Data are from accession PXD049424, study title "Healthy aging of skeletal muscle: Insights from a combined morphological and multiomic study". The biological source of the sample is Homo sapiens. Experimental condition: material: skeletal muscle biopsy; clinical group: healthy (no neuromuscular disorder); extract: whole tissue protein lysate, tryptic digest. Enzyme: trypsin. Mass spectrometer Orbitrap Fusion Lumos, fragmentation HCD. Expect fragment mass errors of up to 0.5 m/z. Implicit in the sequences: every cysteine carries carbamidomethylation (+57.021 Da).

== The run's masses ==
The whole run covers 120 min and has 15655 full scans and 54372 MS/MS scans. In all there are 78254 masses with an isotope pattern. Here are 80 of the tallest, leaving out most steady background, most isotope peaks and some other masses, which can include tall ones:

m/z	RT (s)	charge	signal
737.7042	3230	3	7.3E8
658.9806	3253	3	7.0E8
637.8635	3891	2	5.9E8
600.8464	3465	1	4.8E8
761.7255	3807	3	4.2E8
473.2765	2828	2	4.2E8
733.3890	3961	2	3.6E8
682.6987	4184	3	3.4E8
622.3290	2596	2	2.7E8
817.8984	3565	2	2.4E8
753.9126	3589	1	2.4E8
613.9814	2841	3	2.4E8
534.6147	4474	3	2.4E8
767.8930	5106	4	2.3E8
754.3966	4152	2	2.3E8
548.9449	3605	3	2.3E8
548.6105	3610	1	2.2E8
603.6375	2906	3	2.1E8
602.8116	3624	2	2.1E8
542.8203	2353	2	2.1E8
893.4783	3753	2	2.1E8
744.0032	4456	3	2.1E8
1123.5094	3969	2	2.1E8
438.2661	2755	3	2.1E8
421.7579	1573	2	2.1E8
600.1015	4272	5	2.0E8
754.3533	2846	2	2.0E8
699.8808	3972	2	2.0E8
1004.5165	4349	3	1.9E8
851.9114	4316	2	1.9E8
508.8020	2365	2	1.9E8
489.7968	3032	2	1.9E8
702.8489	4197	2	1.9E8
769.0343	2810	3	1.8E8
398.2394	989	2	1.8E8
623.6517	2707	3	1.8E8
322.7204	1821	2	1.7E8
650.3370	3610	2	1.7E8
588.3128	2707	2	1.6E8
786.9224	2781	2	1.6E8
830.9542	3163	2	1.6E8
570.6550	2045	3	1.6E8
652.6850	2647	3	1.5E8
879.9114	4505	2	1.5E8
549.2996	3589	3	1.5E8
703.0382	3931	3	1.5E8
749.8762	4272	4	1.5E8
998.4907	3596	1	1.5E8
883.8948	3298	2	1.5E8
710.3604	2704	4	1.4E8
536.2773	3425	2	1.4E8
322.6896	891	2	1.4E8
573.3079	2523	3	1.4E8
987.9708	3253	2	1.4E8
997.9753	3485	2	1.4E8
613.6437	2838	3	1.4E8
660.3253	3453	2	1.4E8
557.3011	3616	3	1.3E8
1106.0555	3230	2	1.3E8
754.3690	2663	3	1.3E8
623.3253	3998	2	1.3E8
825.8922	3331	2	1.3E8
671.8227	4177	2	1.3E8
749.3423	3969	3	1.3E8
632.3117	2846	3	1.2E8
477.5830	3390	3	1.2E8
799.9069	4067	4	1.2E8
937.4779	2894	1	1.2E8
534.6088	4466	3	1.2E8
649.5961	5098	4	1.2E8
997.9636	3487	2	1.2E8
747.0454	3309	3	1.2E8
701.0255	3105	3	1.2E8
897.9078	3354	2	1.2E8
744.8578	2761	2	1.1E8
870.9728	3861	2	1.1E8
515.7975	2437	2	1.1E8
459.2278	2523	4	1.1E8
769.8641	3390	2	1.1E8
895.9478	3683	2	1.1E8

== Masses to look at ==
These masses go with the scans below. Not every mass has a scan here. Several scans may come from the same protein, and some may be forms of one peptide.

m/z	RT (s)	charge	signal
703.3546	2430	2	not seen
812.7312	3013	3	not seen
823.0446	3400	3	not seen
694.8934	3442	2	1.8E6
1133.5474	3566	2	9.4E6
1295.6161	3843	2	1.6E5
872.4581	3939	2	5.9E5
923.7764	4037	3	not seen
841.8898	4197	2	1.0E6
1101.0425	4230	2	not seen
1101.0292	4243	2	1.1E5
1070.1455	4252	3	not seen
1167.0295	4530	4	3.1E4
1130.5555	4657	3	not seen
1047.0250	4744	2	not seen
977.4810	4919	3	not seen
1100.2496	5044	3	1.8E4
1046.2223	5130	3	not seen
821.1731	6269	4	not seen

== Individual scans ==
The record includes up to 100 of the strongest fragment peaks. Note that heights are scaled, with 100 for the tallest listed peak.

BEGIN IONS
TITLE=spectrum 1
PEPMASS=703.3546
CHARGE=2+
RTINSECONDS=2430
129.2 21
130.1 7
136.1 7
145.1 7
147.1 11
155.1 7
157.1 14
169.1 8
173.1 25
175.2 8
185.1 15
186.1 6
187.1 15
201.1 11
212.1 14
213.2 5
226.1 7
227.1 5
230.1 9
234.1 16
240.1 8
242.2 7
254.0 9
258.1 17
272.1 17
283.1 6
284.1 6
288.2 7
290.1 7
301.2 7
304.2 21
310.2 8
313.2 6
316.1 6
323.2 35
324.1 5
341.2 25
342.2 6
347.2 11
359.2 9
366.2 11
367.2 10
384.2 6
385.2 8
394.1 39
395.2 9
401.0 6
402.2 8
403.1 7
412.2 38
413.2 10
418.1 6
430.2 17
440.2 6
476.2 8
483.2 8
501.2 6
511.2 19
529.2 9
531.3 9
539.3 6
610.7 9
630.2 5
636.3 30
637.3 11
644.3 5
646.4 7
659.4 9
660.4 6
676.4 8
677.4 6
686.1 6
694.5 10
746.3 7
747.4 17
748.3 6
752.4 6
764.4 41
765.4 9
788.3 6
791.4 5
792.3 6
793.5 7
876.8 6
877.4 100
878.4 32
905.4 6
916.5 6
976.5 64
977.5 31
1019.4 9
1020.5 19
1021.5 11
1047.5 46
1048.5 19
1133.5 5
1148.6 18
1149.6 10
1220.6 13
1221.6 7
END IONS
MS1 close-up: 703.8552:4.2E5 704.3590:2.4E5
Peptide matches: {"EGATAVLQCELSK": "99%"}
Identified fragments: 147.1: y1; 234.1: y2; 347.2: y3; 476.2: y4; 636.3: y5; 764.4: y6; 877.4: y7; 976.5: y8; 1047.5: y9; 1148.6: y10; 187.1: b2; 258.1: b3; 359.2: b4; 430.2: b5; 529.2: b6; 129.2: y1-H2O; 746.3: y6-H2O; 747.4: y6-NH3; 169.1: b2-H2O; 240.1: b3-H2O; 341.2: b4-H2O; 412.2: b5-H2O; 511.2: b6-H2O; 752.4: b8-H2O; 230.1: a3; 402.2: a5; 694.5: precursor-H2O 2+; 413.2: b5-H2O 13C; 637.3: y5 13C; 748.3: y6-NH3 13C; 765.4: y6 13C; 878.4: y7 13C; 977.5: y8 13C; 1048.5: y9 13C; 1149.6: y10 13C

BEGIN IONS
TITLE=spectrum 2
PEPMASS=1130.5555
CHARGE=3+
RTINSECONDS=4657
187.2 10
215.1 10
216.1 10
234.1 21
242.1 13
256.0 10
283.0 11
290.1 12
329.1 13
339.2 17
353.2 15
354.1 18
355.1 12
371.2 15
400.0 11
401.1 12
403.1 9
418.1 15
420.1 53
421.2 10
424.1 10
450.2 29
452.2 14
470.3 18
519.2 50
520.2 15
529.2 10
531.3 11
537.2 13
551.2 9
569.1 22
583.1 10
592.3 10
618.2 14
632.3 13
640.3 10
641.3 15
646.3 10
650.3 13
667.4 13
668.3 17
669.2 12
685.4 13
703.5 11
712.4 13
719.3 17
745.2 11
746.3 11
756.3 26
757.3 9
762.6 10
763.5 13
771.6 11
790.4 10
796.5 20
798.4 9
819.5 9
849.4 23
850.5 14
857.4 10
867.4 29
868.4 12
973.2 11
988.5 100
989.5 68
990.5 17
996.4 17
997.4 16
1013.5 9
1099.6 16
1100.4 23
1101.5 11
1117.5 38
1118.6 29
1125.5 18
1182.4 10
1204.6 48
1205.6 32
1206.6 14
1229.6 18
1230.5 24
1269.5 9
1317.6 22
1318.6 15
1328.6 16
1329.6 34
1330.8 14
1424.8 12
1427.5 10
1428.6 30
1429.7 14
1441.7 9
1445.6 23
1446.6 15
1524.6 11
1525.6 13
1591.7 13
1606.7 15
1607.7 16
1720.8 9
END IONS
Peptide matches: {"EPLQSLQAEEGSTATLQCELSEPTATVVWSK": "99%"}
Identified fragments: 234.1: y2; 420.1: y3; 519.2: y4; 618.2: y5; 719.3: y6; 790.4: y7; 988.5: y9; 1117.5: y10; 1204.6: y11; 1317.6: y12; 1606.7: y14; 668.3: b6; 796.5: b7; 867.4: b8; 996.4: b9; 1125.5: b10; 1182.4: b11; 1269.5: b12; 1441.7: b14; 403.1: y3-NH3; 450.2: b4-H2O; 537.2: b5-H2O; 650.3: b6-H2O; 849.4: b8-H2O; 819.5: b16-H2O 2+; 421.2: y3 13C; 520.2: y4 13C; 850.5: b8-H2O 13C; 868.4: b8 13C; 989.5: y9 13C; 1118.6: y10 13C; 1205.6: y11 13C; 1318.6: y12 13C; 1607.7: y14 13C

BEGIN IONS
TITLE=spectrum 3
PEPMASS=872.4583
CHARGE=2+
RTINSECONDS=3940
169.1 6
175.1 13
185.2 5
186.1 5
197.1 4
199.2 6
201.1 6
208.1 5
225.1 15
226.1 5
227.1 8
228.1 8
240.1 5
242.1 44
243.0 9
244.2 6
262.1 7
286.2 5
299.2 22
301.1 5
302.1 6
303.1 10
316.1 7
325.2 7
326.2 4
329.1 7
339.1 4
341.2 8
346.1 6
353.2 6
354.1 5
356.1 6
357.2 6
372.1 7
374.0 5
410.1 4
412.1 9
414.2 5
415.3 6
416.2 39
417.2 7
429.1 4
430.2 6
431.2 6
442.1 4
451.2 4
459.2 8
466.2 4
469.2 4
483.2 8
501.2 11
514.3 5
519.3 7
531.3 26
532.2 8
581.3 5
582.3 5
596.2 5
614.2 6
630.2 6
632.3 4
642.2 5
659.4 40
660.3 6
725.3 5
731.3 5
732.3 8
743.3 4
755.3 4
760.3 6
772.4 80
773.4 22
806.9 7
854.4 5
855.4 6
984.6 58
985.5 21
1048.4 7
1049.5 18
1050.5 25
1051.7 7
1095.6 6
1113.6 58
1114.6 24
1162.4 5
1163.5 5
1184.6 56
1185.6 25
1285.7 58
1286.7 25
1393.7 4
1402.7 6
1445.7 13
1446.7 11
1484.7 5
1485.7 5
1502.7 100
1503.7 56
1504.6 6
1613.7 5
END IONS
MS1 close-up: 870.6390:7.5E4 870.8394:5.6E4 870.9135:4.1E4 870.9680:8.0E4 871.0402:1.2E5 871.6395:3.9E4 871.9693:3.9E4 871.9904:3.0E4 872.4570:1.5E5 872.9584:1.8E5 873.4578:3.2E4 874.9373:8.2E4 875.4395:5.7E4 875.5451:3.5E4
Peptide matches: {"LQGCTAELVLQDLQR": "99%"}
Identified fragments: 175.1: y1; 303.1: y2; 416.2: y3; 531.3: y4; 659.4: y5; 772.4: y6; 984.6: y8; 1113.6: y9; 1184.6: y10; 1285.7: y11; 1445.7: y12; 1502.7: y13; 242.1: b2; 299.2: b3; 459.2: b4; 760.3: b7; 286.2: y2-NH3; 642.2: y5-NH3; 755.3: y6-NH3; 854.4: y7-NH3; 1095.6: y9-H2O; 1484.7: y13-H2O; 1485.7: y13-NH3; 1613.7: y14-NH3; 225.1: b2-NH3; 442.1: b4-NH3; 614.2: b6-NH3; 743.3: b7-NH3; 855.4: b8-H2O; 431.2: a4; 732.3: a7; 417.2: y3 13C; 660.3: y5 13C; 773.4: y6 13C; 985.5: y8 13C; 1114.6: y9 13C; 1185.6: y10 13C; 1286.7: y11 13C; 1446.7: y12 13C; 1503.7: y13 13C

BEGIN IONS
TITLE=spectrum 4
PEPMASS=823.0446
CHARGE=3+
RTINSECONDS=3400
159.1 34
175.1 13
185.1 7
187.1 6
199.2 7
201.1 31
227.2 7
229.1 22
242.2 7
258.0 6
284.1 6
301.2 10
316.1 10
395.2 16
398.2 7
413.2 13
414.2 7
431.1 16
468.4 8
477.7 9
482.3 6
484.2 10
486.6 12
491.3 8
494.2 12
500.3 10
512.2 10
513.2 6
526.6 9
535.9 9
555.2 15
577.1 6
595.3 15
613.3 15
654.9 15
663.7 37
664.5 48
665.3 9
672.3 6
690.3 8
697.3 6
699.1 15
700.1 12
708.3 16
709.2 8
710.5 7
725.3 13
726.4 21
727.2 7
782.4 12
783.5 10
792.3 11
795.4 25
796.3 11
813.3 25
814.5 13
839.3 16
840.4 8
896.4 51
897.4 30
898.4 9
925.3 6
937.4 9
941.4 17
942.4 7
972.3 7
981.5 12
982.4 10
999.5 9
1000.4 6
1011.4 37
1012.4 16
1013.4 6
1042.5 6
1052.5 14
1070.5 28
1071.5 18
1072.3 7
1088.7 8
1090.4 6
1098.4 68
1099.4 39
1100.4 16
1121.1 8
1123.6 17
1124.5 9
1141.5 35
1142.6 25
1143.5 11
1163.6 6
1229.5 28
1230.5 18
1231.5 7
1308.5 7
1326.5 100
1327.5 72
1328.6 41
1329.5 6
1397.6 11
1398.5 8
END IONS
Peptide matches: {"SSHTVTLSWAAPMSDGGGGLCGYR": "99%"}
Identified fragments: 175.1: y1; 395.2: y3; 555.2: y4; 725.3: y6; 782.4: y7; 839.3: y8; 896.4: y9; 1011.4: y10; 1098.4: y11; 1229.5: y12; 1326.5: y13; 663.7: y13 2+; 1397.6: y14; 413.2: b4; 512.2: b5; 613.3: b6; 726.4: b7; 813.3: b8; 999.5: b9; 500.3: b9 2+; 1070.5: b10; 535.9: b10 2+; 1141.5: b11; 1308.5: y13-H2O; 654.9: y13-H2O 2+; 690.3: y14-H2O 2+; 494.2: b5-H2O; 595.3: b6-H2O; 795.4: b8-H2O; 981.5: b9-H2O; 1052.5: b10-H2O; 1123.6: b11-H2O; 284.1: a3; 484.2: a5; 1042.5: a10; 708.3: y6-NH3 or b7-H2O; 159.1: imm W; 727.2: b7 13C; 796.3: b8-H2O 13C; 814.5: b8 13C; 840.4: y8 13C; 897.4: y9 13C; 1000.4: b9 13C; 1012.4: y10 13C; 1071.5: b10 13C; 1099.4: y11 13C; 1124.5: b11-H2O 13C; 1142.6: b11 13C; 1230.5: y12 13C; 1327.5: y13 13C; 1398.5: y14 13C

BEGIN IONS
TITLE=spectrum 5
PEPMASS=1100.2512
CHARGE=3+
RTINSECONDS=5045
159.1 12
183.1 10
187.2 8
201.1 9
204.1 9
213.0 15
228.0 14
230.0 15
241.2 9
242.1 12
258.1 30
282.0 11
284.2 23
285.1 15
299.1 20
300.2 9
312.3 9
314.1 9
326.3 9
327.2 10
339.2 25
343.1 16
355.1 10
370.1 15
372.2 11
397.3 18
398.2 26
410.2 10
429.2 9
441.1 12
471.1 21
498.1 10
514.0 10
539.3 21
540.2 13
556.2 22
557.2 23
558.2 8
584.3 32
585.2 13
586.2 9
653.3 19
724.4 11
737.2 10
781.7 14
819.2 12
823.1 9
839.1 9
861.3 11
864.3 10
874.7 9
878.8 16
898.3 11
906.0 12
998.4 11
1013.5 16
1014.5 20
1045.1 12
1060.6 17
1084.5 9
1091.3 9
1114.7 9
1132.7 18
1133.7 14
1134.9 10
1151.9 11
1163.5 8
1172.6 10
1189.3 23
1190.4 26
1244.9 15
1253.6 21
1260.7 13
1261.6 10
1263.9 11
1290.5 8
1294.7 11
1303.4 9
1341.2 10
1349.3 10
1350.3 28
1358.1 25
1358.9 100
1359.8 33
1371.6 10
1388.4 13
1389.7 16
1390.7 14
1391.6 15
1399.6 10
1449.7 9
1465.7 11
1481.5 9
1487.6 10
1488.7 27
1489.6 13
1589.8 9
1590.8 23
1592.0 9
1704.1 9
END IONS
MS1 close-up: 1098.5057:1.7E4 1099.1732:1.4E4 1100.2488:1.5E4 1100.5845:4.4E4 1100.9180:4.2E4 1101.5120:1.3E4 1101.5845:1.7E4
Peptide matches: {"WALGGVPLQANEMNDITVEQGTLHLLTLHK": "99%"}
Identified fragments: 284.2: y2; 397.3: y3; 724.4: y6; 1132.7: y10; 1260.7: y11; 1389.7: y12; 1488.7: y13; 1589.8: y14; 1189.3: y21 2+; 1253.6: y22 2+; 258.1: b2; 584.3: b6; 1084.5: b20 2+; 1163.5: b22 2+; 1114.7: y10-H2O; 410.2: b4-H2O; 343.1: a3; 906.0: b17 2+ or y24 3+; 159.1: imm W; 585.2: b6 13C; 1133.7: y10 13C; 1261.6: y11 13C; 1390.7: y12 13C; 1489.6: y13 13C

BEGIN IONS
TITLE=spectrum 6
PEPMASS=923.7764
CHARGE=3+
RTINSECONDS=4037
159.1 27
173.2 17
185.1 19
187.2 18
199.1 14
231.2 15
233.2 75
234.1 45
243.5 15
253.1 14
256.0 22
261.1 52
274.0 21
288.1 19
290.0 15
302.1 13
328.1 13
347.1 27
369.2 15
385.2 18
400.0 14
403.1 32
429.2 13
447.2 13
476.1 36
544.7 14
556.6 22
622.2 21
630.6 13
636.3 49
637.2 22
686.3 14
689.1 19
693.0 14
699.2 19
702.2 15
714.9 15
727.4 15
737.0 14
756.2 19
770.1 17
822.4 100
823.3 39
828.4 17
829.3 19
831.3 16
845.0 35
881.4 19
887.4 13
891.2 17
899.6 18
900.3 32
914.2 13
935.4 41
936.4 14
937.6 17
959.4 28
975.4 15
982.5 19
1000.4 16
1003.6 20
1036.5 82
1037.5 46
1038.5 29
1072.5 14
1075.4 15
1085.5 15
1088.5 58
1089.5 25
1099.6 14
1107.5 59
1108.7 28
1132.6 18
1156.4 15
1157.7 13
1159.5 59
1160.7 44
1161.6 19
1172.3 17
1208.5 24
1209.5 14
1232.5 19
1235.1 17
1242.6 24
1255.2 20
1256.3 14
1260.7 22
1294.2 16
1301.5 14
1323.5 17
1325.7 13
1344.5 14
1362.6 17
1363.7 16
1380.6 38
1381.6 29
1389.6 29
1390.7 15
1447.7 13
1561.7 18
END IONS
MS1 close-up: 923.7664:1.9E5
Peptide matches: {"FIEGLRNEEATEGDTATLWCELSK": "99%"}
Identified fragments: 234.1: y2; 347.1: y3; 476.1: y4; 636.3: y5; 822.4: y6; 935.4: y7; 1036.5: y8; 1107.5: y9; 1208.5: y10; 1323.5: y11; 1380.6: y12; 1255.2: y22 2+; 261.1: b2; 447.2: b4; 959.4: b8; 1088.5: b9; 1159.5: b10; 1389.6: b12; 1561.7: b14; 1242.6: b11-H2O; 686.3: b12-H2O 2+; 714.9: b13-H2O 2+; 233.2: a2; 159.1: imm W; 637.2: y5 13C; 823.3: y6 13C; 936.4: y7 13C; 1037.5: y8 13C; 1108.7: y9 13C; 1160.7: b10 13C; 1209.5: y10 13C; 1381.6: y12 13C; 1390.7: b12 13C

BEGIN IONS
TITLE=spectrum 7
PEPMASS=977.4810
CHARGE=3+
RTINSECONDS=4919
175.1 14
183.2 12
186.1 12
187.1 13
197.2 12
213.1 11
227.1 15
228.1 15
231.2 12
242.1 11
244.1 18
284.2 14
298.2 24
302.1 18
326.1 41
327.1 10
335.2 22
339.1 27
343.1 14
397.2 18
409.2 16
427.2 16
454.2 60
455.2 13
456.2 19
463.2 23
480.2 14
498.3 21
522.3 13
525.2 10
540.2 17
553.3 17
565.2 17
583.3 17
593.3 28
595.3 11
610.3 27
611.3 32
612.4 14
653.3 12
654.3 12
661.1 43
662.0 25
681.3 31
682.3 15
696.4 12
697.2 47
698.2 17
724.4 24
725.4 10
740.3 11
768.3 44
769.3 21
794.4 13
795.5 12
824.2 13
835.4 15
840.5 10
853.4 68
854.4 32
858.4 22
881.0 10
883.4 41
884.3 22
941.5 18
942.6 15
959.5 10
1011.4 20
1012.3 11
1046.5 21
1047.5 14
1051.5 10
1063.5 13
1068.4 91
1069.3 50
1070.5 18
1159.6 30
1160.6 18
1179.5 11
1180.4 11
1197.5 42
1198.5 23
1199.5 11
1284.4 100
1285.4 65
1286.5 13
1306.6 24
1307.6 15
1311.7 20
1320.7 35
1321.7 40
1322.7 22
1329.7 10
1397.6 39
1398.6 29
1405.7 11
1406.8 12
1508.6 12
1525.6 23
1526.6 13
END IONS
Peptide matches: {"APEVTILEPLQDVQLSEGQDASFQCR": "99%"}
Identified fragments: 175.1: y1; 335.2: y2; 463.2: y3; 610.3: y4; 697.2: y5; 768.3: y6; 883.4: y7; 1011.4: y8; 1068.4: y9; 1197.5: y10; 1284.4: y11; 1397.6: y12; 1525.6: y13; 298.2: b3; 397.2: b4; 498.3: b5; 611.3: b6; 724.4: b7; 853.4: b8; 1063.5: b10; 1306.6: b12; 1405.7: b13; 824.2: b15 2+; 1179.5: y10-H2O; 1508.6: y13-NH3; 480.2: b5-H2O; 835.4: b8-H2O; 858.4: b16-H2O 2+; 583.3: a6; 696.4: a7; 593.3: b6-H2O or y4-NH3; 612.4: b6 13C; 698.2: y5 13C; 725.4: b7 13C; 769.3: y6 13C; 854.4: b8 13C; 884.3: y7 13C; 1012.3: y8 13C; 1069.3: y9 13C; 1198.5: y10 13C; 1285.4: y11 13C; 1307.6: b12 13C; 1398.6: y12 13C; 1526.6: y13 13C

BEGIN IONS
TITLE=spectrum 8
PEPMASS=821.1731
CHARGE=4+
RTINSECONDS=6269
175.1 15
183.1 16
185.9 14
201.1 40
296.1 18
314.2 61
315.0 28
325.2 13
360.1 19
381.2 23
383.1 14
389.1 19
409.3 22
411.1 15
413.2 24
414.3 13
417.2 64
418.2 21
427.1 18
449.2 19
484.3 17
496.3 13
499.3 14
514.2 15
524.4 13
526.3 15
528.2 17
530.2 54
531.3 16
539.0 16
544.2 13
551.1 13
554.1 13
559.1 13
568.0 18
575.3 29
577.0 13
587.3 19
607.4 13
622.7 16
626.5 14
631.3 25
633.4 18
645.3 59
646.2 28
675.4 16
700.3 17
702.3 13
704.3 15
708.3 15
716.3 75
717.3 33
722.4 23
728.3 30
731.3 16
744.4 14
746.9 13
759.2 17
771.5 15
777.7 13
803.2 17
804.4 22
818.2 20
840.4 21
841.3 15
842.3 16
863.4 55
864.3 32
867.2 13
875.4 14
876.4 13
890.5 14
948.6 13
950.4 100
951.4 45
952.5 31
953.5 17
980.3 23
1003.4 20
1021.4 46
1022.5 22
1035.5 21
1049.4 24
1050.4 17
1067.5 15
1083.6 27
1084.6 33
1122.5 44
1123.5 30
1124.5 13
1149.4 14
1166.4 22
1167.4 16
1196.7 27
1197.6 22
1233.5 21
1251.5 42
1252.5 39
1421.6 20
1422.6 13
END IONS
Peptide matches: {"EALISTFLQGTTQAISAQGLETASFADLGGQR": "99%"}
Identified fragments: 175.1: y1; 360.1: y3; 417.2: y4; 530.2: y5; 645.3: y6; 716.3: y7; 863.4: y8; 950.4: y9; 1021.4: y10; 1122.5: y11; 1251.5: y12; 1421.6: y14; 201.1: b2; 314.2: b3; 514.2: b5; 875.4: b8; 296.1: b3-H2O; 587.3: a6; 418.2: y4 13C; 531.3: y5 13C; 646.2: y6 13C; 717.3: y7 13C; 864.3: y8 13C; 951.4: y9 13C; 1022.5: y10 13C; 1123.5: y11 13C; 1252.5: y12 13C; 1422.6: y14 13C

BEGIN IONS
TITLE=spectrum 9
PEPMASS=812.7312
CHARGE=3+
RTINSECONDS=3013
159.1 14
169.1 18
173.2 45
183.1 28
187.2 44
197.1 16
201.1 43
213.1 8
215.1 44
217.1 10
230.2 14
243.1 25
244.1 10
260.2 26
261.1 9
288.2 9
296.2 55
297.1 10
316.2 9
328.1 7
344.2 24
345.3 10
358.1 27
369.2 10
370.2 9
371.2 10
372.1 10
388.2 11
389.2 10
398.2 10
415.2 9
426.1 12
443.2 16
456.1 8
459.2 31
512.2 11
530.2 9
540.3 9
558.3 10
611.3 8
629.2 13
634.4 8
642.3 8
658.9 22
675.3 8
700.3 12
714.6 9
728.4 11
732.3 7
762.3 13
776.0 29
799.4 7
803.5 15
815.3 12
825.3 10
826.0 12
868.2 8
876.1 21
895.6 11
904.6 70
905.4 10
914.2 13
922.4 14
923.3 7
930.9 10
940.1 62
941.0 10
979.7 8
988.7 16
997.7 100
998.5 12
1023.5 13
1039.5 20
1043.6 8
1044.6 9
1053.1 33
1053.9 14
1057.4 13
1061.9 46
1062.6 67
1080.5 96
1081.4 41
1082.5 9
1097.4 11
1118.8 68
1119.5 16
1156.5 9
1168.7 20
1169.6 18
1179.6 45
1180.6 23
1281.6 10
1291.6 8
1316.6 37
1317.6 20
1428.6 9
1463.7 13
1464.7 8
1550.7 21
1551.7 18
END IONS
Peptide matches: {"VTLEDAGTVSFHVGTCSSEAQLK": "99%"}
Identified fragments: 260.2: y2; 388.2: y3; 459.2: y4; 230.2: y4 2+; 675.3: y6; 762.3: y7; 922.4: y8; 1023.5: y9; 1080.5: y10; 1179.6: y11; 1316.6: y12; 658.9: y12 2+; 1463.7: y13; 732.3: y13 2+; 1550.7: y14; 776.0: y14 2+; 825.3: y15 2+; 876.1: y16 2+; 904.6: y17 2+; 940.1: y18 2+; 997.7: y19 2+; 1061.9: y20 2+; 1118.8: y21 2+; 201.1: b2; 443.2: b4; 558.3: b5; 243.1: y2-NH3; 371.2: y3-NH3; 1053.1: y20-H2O 2+; 183.1: b2-H2O; 296.2: b3-H2O; 540.3: b5-H2O; 611.3: b6-H2O; 173.2: a2; 530.2: a5; 629.2: b6 or b12 2+; 923.3: y8 13C; 1081.4: y10 13C; 1180.6: y11 13C; 1317.6: y12 13C; 1464.7: y13 13C; 1551.7: y14 13C

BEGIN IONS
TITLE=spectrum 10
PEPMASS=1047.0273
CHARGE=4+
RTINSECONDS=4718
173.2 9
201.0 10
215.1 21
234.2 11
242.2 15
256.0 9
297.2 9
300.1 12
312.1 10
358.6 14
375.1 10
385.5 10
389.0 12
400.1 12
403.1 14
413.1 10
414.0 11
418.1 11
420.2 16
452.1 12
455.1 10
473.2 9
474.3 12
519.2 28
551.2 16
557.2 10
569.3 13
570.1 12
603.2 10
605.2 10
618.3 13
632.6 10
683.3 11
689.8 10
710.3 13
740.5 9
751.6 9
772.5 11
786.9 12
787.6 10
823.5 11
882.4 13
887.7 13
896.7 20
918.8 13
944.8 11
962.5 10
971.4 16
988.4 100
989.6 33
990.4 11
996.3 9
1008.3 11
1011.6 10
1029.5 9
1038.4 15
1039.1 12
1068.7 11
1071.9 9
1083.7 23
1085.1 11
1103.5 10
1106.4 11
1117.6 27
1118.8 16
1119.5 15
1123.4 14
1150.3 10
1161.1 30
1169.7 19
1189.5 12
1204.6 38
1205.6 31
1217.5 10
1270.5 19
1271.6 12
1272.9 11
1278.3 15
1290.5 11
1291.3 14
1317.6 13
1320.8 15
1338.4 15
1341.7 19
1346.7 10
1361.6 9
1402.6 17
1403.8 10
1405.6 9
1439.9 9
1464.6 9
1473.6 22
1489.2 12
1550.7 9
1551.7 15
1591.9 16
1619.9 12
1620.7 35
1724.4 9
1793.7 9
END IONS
Against scan 2, this peptide measures about 795.44 Da heavier. The peaks in common include that scan's y2, y3, y4, y5, y9, y10, y11 and y12. Shifted by that mass: scan 2's b7 to 1591.9 (b14 here).
Peptide matches: {"APQPVFREPLQSLQAEEGSTATLQCELSEPTATVVWSK": "90%"}
Identified fragments: 234.2: y2; 420.2: y3; 519.2: y4; 618.3: y5; 988.4: y9; 1117.6: y10; 1204.6: y11; 1317.6: y12; 297.2: b3; 632.6: b11 2+; 1591.9: b14; 896.7: b16 2+; 1083.7: b20 2+; 1169.7: b22 2+; 1290.5: b24 2+; 403.1: y3-NH3; 989.6: y9 13C; 1118.8: y10 13C; 1205.6: y11 13C

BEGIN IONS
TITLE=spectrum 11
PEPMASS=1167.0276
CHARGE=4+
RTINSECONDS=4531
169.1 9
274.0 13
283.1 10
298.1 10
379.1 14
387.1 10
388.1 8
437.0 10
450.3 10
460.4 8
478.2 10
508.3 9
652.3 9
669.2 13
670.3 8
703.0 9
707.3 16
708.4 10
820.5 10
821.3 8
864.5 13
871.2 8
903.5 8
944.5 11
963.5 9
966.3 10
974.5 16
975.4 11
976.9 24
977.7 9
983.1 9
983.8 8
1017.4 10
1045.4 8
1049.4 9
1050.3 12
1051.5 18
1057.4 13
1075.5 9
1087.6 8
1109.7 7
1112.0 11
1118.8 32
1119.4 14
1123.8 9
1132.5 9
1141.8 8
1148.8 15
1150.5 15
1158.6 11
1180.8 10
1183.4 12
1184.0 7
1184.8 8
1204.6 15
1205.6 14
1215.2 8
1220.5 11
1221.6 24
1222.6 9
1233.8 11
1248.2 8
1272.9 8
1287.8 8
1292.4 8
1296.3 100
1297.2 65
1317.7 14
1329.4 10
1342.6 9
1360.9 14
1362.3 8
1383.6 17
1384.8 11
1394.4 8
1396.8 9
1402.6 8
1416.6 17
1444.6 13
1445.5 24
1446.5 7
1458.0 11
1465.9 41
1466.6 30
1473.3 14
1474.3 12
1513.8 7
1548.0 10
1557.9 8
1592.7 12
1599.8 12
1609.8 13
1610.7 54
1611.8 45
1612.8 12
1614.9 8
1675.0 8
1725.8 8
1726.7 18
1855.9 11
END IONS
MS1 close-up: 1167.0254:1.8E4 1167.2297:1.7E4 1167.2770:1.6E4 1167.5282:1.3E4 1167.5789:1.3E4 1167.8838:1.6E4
Peptide matches: {"SPAEVSDEELFLSADEGPAEPEEPADWQTYREDEHFICIR selected as M+1": "90%"}
Identified fragments: 974.5: y7; 1118.8: y17 2+; 1296.3: y20 2+; 864.5: y20 3+; 1360.9: y21 2+; 1444.6: y23 2+; 1473.3: y24 2+; 1087.6: y27 3+; 1394.4: y35 3+; 944.5: b9; 1057.4: b10; 1204.6: b11; 1317.7: b12; 1150.5: b22 2+; 1215.2: b23 2+; 1513.8: b28 2+; 1855.9: b18-H2O; 1141.8: b22-H2O 2+; 975.4: y7 13C

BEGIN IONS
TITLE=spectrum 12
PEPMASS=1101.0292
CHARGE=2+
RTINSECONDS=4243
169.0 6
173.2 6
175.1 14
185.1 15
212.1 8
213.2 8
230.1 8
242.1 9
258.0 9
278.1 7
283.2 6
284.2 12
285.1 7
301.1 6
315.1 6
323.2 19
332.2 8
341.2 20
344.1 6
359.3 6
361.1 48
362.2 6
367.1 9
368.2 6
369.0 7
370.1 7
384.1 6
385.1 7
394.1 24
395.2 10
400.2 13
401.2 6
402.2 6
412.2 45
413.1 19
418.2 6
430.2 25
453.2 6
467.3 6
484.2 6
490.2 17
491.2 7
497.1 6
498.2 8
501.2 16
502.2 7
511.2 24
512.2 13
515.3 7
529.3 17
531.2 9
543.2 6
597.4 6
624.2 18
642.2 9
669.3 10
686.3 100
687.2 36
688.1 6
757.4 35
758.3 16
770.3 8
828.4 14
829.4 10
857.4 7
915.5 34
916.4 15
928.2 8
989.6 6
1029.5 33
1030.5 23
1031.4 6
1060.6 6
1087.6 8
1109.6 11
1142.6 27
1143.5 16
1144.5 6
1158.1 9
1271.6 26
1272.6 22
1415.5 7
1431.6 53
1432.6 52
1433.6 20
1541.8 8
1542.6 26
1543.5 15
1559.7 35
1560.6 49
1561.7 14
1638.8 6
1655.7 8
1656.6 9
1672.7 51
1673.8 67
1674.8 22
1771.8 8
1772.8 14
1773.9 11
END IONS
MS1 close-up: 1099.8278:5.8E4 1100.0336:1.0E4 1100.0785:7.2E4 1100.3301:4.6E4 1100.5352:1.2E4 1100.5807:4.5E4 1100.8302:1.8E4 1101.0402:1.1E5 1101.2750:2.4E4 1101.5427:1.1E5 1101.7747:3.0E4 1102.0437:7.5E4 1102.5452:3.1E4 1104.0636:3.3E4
Peptide matches: {"EGATAVLQCELNSAAPVEWR": "90%"}
Identified fragments: 175.1: y1; 361.1: y2; 490.2: y3; 686.3: y5; 757.4: y6; 828.4: y7; 915.5: y8; 1029.5: y9; 1142.6: y10; 1271.6: y11; 1431.6: y12; 1559.7: y13; 1672.7: y14; 1771.8: y15; 258.0: b3; 359.3: b4; 430.2: b5; 529.3: b6; 642.2: b7; 770.3: b8; 344.1: y2-NH3; 669.3: y5-NH3; 1541.8: y13-H2O; 1542.6: y13-NH3; 1655.7: y14-NH3; 169.0: b2-H2O; 341.2: b4-H2O; 412.2: b5-H2O; 511.2: b6-H2O; 624.2: b7-H2O; 230.1: a3; 402.2: a5; 501.2: a6; 362.2: y2 13C; 491.2: y3 13C; 687.2: y5 13C; 758.3: y6 13C; 916.4: y8 13C; 1030.5: y9 13C; 1143.5: y10 13C; 1272.6: y11 13C; 1432.6: y12 13C; 1543.5: y13-NH3 13C; 1656.6: y14-NH3 13C

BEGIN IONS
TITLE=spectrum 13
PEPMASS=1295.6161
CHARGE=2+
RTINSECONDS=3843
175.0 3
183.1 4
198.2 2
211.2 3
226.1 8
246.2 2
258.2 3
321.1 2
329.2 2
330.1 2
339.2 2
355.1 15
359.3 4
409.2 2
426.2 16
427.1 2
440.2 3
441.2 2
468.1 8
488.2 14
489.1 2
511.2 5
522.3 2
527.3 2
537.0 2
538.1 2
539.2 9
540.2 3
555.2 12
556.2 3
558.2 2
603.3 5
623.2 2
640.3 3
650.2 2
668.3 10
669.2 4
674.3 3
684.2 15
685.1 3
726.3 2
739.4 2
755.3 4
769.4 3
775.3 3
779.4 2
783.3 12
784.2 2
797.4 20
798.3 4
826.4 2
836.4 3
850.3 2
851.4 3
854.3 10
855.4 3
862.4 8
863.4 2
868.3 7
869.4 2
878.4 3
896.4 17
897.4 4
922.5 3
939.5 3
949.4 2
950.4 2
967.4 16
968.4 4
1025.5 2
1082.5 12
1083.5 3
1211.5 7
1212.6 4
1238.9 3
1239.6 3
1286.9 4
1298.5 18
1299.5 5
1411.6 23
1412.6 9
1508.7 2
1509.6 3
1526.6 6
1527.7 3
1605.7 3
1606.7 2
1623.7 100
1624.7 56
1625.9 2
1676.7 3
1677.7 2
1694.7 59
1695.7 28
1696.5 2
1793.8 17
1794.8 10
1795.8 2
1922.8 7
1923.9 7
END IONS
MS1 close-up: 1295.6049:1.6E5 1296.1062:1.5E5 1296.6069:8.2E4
Peptide matches: {"LPQEAEEVAPDLSEGYSTADELAR": "99%"}
Identified fragments: 175.0: y1; 246.2: y2; 359.3: y3; 488.2: y4; 603.3: y5; 674.3: y6; 775.3: y7; 862.4: y8; 1025.5: y9; 1082.5: y10; 1211.5: y11; 1298.5: y12; 1411.6: y13; 1526.6: y14; 1623.7: y15; 1694.7: y16; 1793.8: y17; 1922.8: y18; 211.2: b2; 339.2: b3; 468.1: b4; 539.2: b5; 668.3: b6; 797.4: b7; 896.4: b8; 967.4: b9; 1509.6: y14-NH3; 1605.7: y15-H2O; 1676.7: y16-H2O; 321.1: b3-H2O; 522.3: b5-NH3; 650.2: b6-H2O; 779.4: b7-H2O; 878.4: b8-H2O; 949.4: b9-H2O; 183.1: a2; 440.2: a4; 511.2: a5; 640.3: a6; 769.4: a7; 868.3: a8; 939.5: a9; 489.1: y4 13C; 540.2: b5 13C; 669.2: b6 13C; 798.3: b7 13C; 863.4: y8 13C; 968.4: b9 13C; 1083.5: y10 13C; 1212.6: y11 13C; 1299.5: y12 13C; 1412.6: y13 13C; 1527.7: y14 13C; 1624.7: y15 13C; 1695.7: y16 13C; 1794.8: y17 13C; 1923.9: y18 13C

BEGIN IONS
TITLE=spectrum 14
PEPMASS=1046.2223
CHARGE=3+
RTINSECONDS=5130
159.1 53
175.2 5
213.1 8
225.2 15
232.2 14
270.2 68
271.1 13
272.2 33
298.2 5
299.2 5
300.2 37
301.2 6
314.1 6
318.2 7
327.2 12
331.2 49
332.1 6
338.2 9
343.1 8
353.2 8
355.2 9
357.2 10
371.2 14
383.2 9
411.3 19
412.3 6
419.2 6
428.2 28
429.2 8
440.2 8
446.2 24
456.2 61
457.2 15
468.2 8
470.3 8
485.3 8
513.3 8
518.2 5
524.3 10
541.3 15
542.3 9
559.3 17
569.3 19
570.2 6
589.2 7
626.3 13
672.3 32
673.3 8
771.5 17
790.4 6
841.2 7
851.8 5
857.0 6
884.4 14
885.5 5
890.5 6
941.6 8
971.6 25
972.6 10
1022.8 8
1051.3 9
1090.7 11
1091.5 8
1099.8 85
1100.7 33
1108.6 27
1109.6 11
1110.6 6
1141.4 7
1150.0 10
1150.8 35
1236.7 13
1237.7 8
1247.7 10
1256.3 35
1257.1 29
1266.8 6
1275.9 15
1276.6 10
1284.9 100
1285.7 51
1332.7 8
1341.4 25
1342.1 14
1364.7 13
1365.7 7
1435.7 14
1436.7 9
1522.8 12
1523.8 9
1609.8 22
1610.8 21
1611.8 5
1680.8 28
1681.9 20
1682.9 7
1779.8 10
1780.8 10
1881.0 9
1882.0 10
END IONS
Peptide matches: {"GVLWIGPDTPGYTVASSAQQHSLVLLDVGR": "99%"}
Identified fragments: 175.2: y1; 232.2: y2; 331.2: y3; 446.2: y4; 559.3: y5; 672.3: y6; 771.5: y7; 884.4: y8; 971.6: y9; 1108.6: y10; 1236.7: y11; 1364.7: y12; 1435.7: y13; 1522.8: y14; 1609.8: y15; 1680.8: y16; 841.2: y16 2+; 1779.8: y17; 890.5: y17 2+; 1881.0: y18; 1022.8: y19 2+; 1051.3: y20 2+; 1099.8: y21 2+; 1150.0: y22 2+; 1256.3: y24 2+; 1284.9: y25 2+; 857.0: y25 3+; 1341.4: y26 2+; 270.2: b3; 456.2: b4; 569.3: b5; 626.3: b6; 470.3: b9 2+; 314.1: y3-NH3; 428.2: y4-H2O or a4; 541.3: y5-H2O or a5; 1090.7: y21-H2O 2+ or y10-H2O; 159.1: imm W; 457.2: b4 13C; 570.2: b5 13C; 673.3: y6 13C; 885.5: y8 13C; 972.6: y9 13C; 1109.6: y10 13C; 1237.7: y11 13C; 1365.7: y12 13C; 1436.7: y13 13C; 1523.8: y14 13C; 1610.8: y15 13C; 1681.9: y16 13C; 1780.8: y17 13C; 1882.0: y18 13C

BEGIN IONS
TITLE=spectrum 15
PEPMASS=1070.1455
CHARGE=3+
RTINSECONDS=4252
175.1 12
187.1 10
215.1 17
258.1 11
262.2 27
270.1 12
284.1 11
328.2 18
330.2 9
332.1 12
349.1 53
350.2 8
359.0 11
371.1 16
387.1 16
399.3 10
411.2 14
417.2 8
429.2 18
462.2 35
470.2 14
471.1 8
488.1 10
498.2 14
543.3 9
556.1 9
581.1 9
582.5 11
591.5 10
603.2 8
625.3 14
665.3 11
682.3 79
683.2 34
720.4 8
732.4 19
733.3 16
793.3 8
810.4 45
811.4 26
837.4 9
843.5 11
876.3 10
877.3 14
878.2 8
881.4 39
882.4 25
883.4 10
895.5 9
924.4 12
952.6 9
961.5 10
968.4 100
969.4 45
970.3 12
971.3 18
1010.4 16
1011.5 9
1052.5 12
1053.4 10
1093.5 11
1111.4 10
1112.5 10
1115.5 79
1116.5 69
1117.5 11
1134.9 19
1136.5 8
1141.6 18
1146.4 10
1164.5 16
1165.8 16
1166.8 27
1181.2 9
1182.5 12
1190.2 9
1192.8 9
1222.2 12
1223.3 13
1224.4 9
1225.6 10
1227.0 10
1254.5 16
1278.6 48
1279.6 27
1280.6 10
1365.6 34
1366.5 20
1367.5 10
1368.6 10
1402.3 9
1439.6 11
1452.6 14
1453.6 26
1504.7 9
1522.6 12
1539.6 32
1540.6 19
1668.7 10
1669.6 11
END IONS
Peptide matches: {"VDLTSTDYDTAADATESSSYFSAQGYLSSR": "99%"}
Identified fragments: 175.1: y1; 262.2: y2; 349.1: y3; 462.2: y4; 625.3: y5; 682.3: y6; 810.4: y7; 881.4: y8; 968.4: y9; 1115.5: y10; 1278.6: y11; 1365.6: y12; 1452.6: y13; 1539.6: y14; 1668.7: y15; 215.1: b2; 328.2: b3; 429.2: b4; 732.4: b7; 1010.4: b9; 1111.4: b10; 1182.5: b11; 1439.6: b14; 332.1: y3-NH3; 665.3: y6-NH3; 411.2: b4-H2O; 498.2: b5-H2O; 877.3: b8-H2O; 187.1: a2; 1164.5: b11-H2O or b22 2+; 1522.6: y14-NH3 or b15-H2O; 350.2: y3 13C; 683.2: y6 13C; 811.4: y7 13C; 878.2: b8-H2O 13C; 882.4: y8 13C; 969.4: y9 13C; 1011.5: b9 13C; 1116.5: y10 13C; 1279.6: y11 13C; 1366.5: y12 13C

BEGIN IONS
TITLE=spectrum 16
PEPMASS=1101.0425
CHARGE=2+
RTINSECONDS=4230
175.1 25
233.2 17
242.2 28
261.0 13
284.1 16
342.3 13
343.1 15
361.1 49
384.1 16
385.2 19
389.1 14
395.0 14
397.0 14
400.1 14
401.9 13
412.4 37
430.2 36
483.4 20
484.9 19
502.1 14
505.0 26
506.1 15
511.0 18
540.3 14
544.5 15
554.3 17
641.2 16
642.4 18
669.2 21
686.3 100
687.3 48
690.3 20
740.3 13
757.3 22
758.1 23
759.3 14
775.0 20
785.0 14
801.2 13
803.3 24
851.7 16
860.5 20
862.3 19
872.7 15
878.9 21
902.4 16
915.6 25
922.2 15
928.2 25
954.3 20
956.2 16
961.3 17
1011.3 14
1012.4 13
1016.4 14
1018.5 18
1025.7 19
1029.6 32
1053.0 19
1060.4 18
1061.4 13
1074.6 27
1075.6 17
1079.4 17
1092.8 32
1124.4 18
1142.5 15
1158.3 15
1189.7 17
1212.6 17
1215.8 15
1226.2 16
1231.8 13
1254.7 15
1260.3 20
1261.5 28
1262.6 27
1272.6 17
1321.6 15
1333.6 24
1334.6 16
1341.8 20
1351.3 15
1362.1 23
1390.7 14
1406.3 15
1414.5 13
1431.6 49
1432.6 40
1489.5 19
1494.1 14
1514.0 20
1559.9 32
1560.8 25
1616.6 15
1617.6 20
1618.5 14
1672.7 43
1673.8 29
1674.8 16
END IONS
Same precursor as scan 12 and at about the same time. Shared peaks include scan 12's y5, y6, y8, y9, y10, y12, y13 and y14.
Peptide matches: {"EGATAVLQCELNSAAPVEWR": "99%"}
Identified fragments: 175.1: y1; 361.1: y2; 686.3: y5; 757.3: y6; 915.6: y8; 1029.6: y9; 1142.5: y10; 1431.6: y12; 1559.9: y13; 1672.7: y14; 922.2: y16 2+; 430.2: b5; 642.4: b7; 343.1: y2-H2O; 412.4: b5-H2O; 902.4: a9; 687.3: y5 13C; 1432.6: y12 13C; 1560.8: y13 13C; 1673.8: y14 13C

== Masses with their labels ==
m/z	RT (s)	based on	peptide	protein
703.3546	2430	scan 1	EGATAVLQCELSK	OBSCN
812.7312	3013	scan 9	VTLEDAGTVSFHVGTCSSEAQLK	OBSCN
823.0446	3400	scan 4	SSHTVTLSWAAPMSDGGGGLCGYR	OBSCN
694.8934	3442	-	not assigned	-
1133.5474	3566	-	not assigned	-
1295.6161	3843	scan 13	LPQEAEEVAPDLSEGYSTADELAR	OBSCN
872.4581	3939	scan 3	LQGCTAELVLQDLQR	OBSCN
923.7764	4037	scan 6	FIEGLRNEEATEGDTATLWCELSK	OBSCN
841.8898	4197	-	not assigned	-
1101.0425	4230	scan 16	EGATAVLQCELNSAAPVEWR	OBSCN
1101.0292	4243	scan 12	EGATAVLQCELNSAAPVEWR	OBSCN
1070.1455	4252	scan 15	VDLTSTDYDTAADATESSSYFSAQGYLSSR	OBSCN
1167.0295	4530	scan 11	SPAEVSDEELFLSADEGPAEPEEPADWQTYREDEHFICIR selected as M+1	OBSCN
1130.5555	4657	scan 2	EPLQSLQAEEGSTATLQCELSEPTATVVWSK	OBSCN
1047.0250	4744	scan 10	APQPVFREPLQSLQAEEGSTATLQCELSEPTATVVWSK	OBSCN
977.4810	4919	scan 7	APEVTILEPLQDVQLSEGQDASFQCR	OBSCN
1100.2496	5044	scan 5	WALGGVPLQANEMNDITVEQGTLHLLTLHK	OBSCN
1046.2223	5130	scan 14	GVLWIGPDTPGYTVASSAQQHSLVLLDVGR	OBSCN
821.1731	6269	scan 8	EALISTFLQGTTQAISAQGLETASFADLGGQR	OBSCN

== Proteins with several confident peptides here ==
- Scans 1, 2, 3, 4, 5, 6, 7, 8, 9, 10, 11, 12, 13, 14, 15 and 16: 15 peptides of Obscurin (OBSCN, Q5VST9). These scans cover residues 3551-3570, 3716-3739, 3815-3827, 3887-3924, 3939-3953, 4247-4272, 4283-4335, 4535-4558, 4771-4794, 5022-5061, 5216-5245, 5412-5441 and 5480-5511 of its 7968 residues.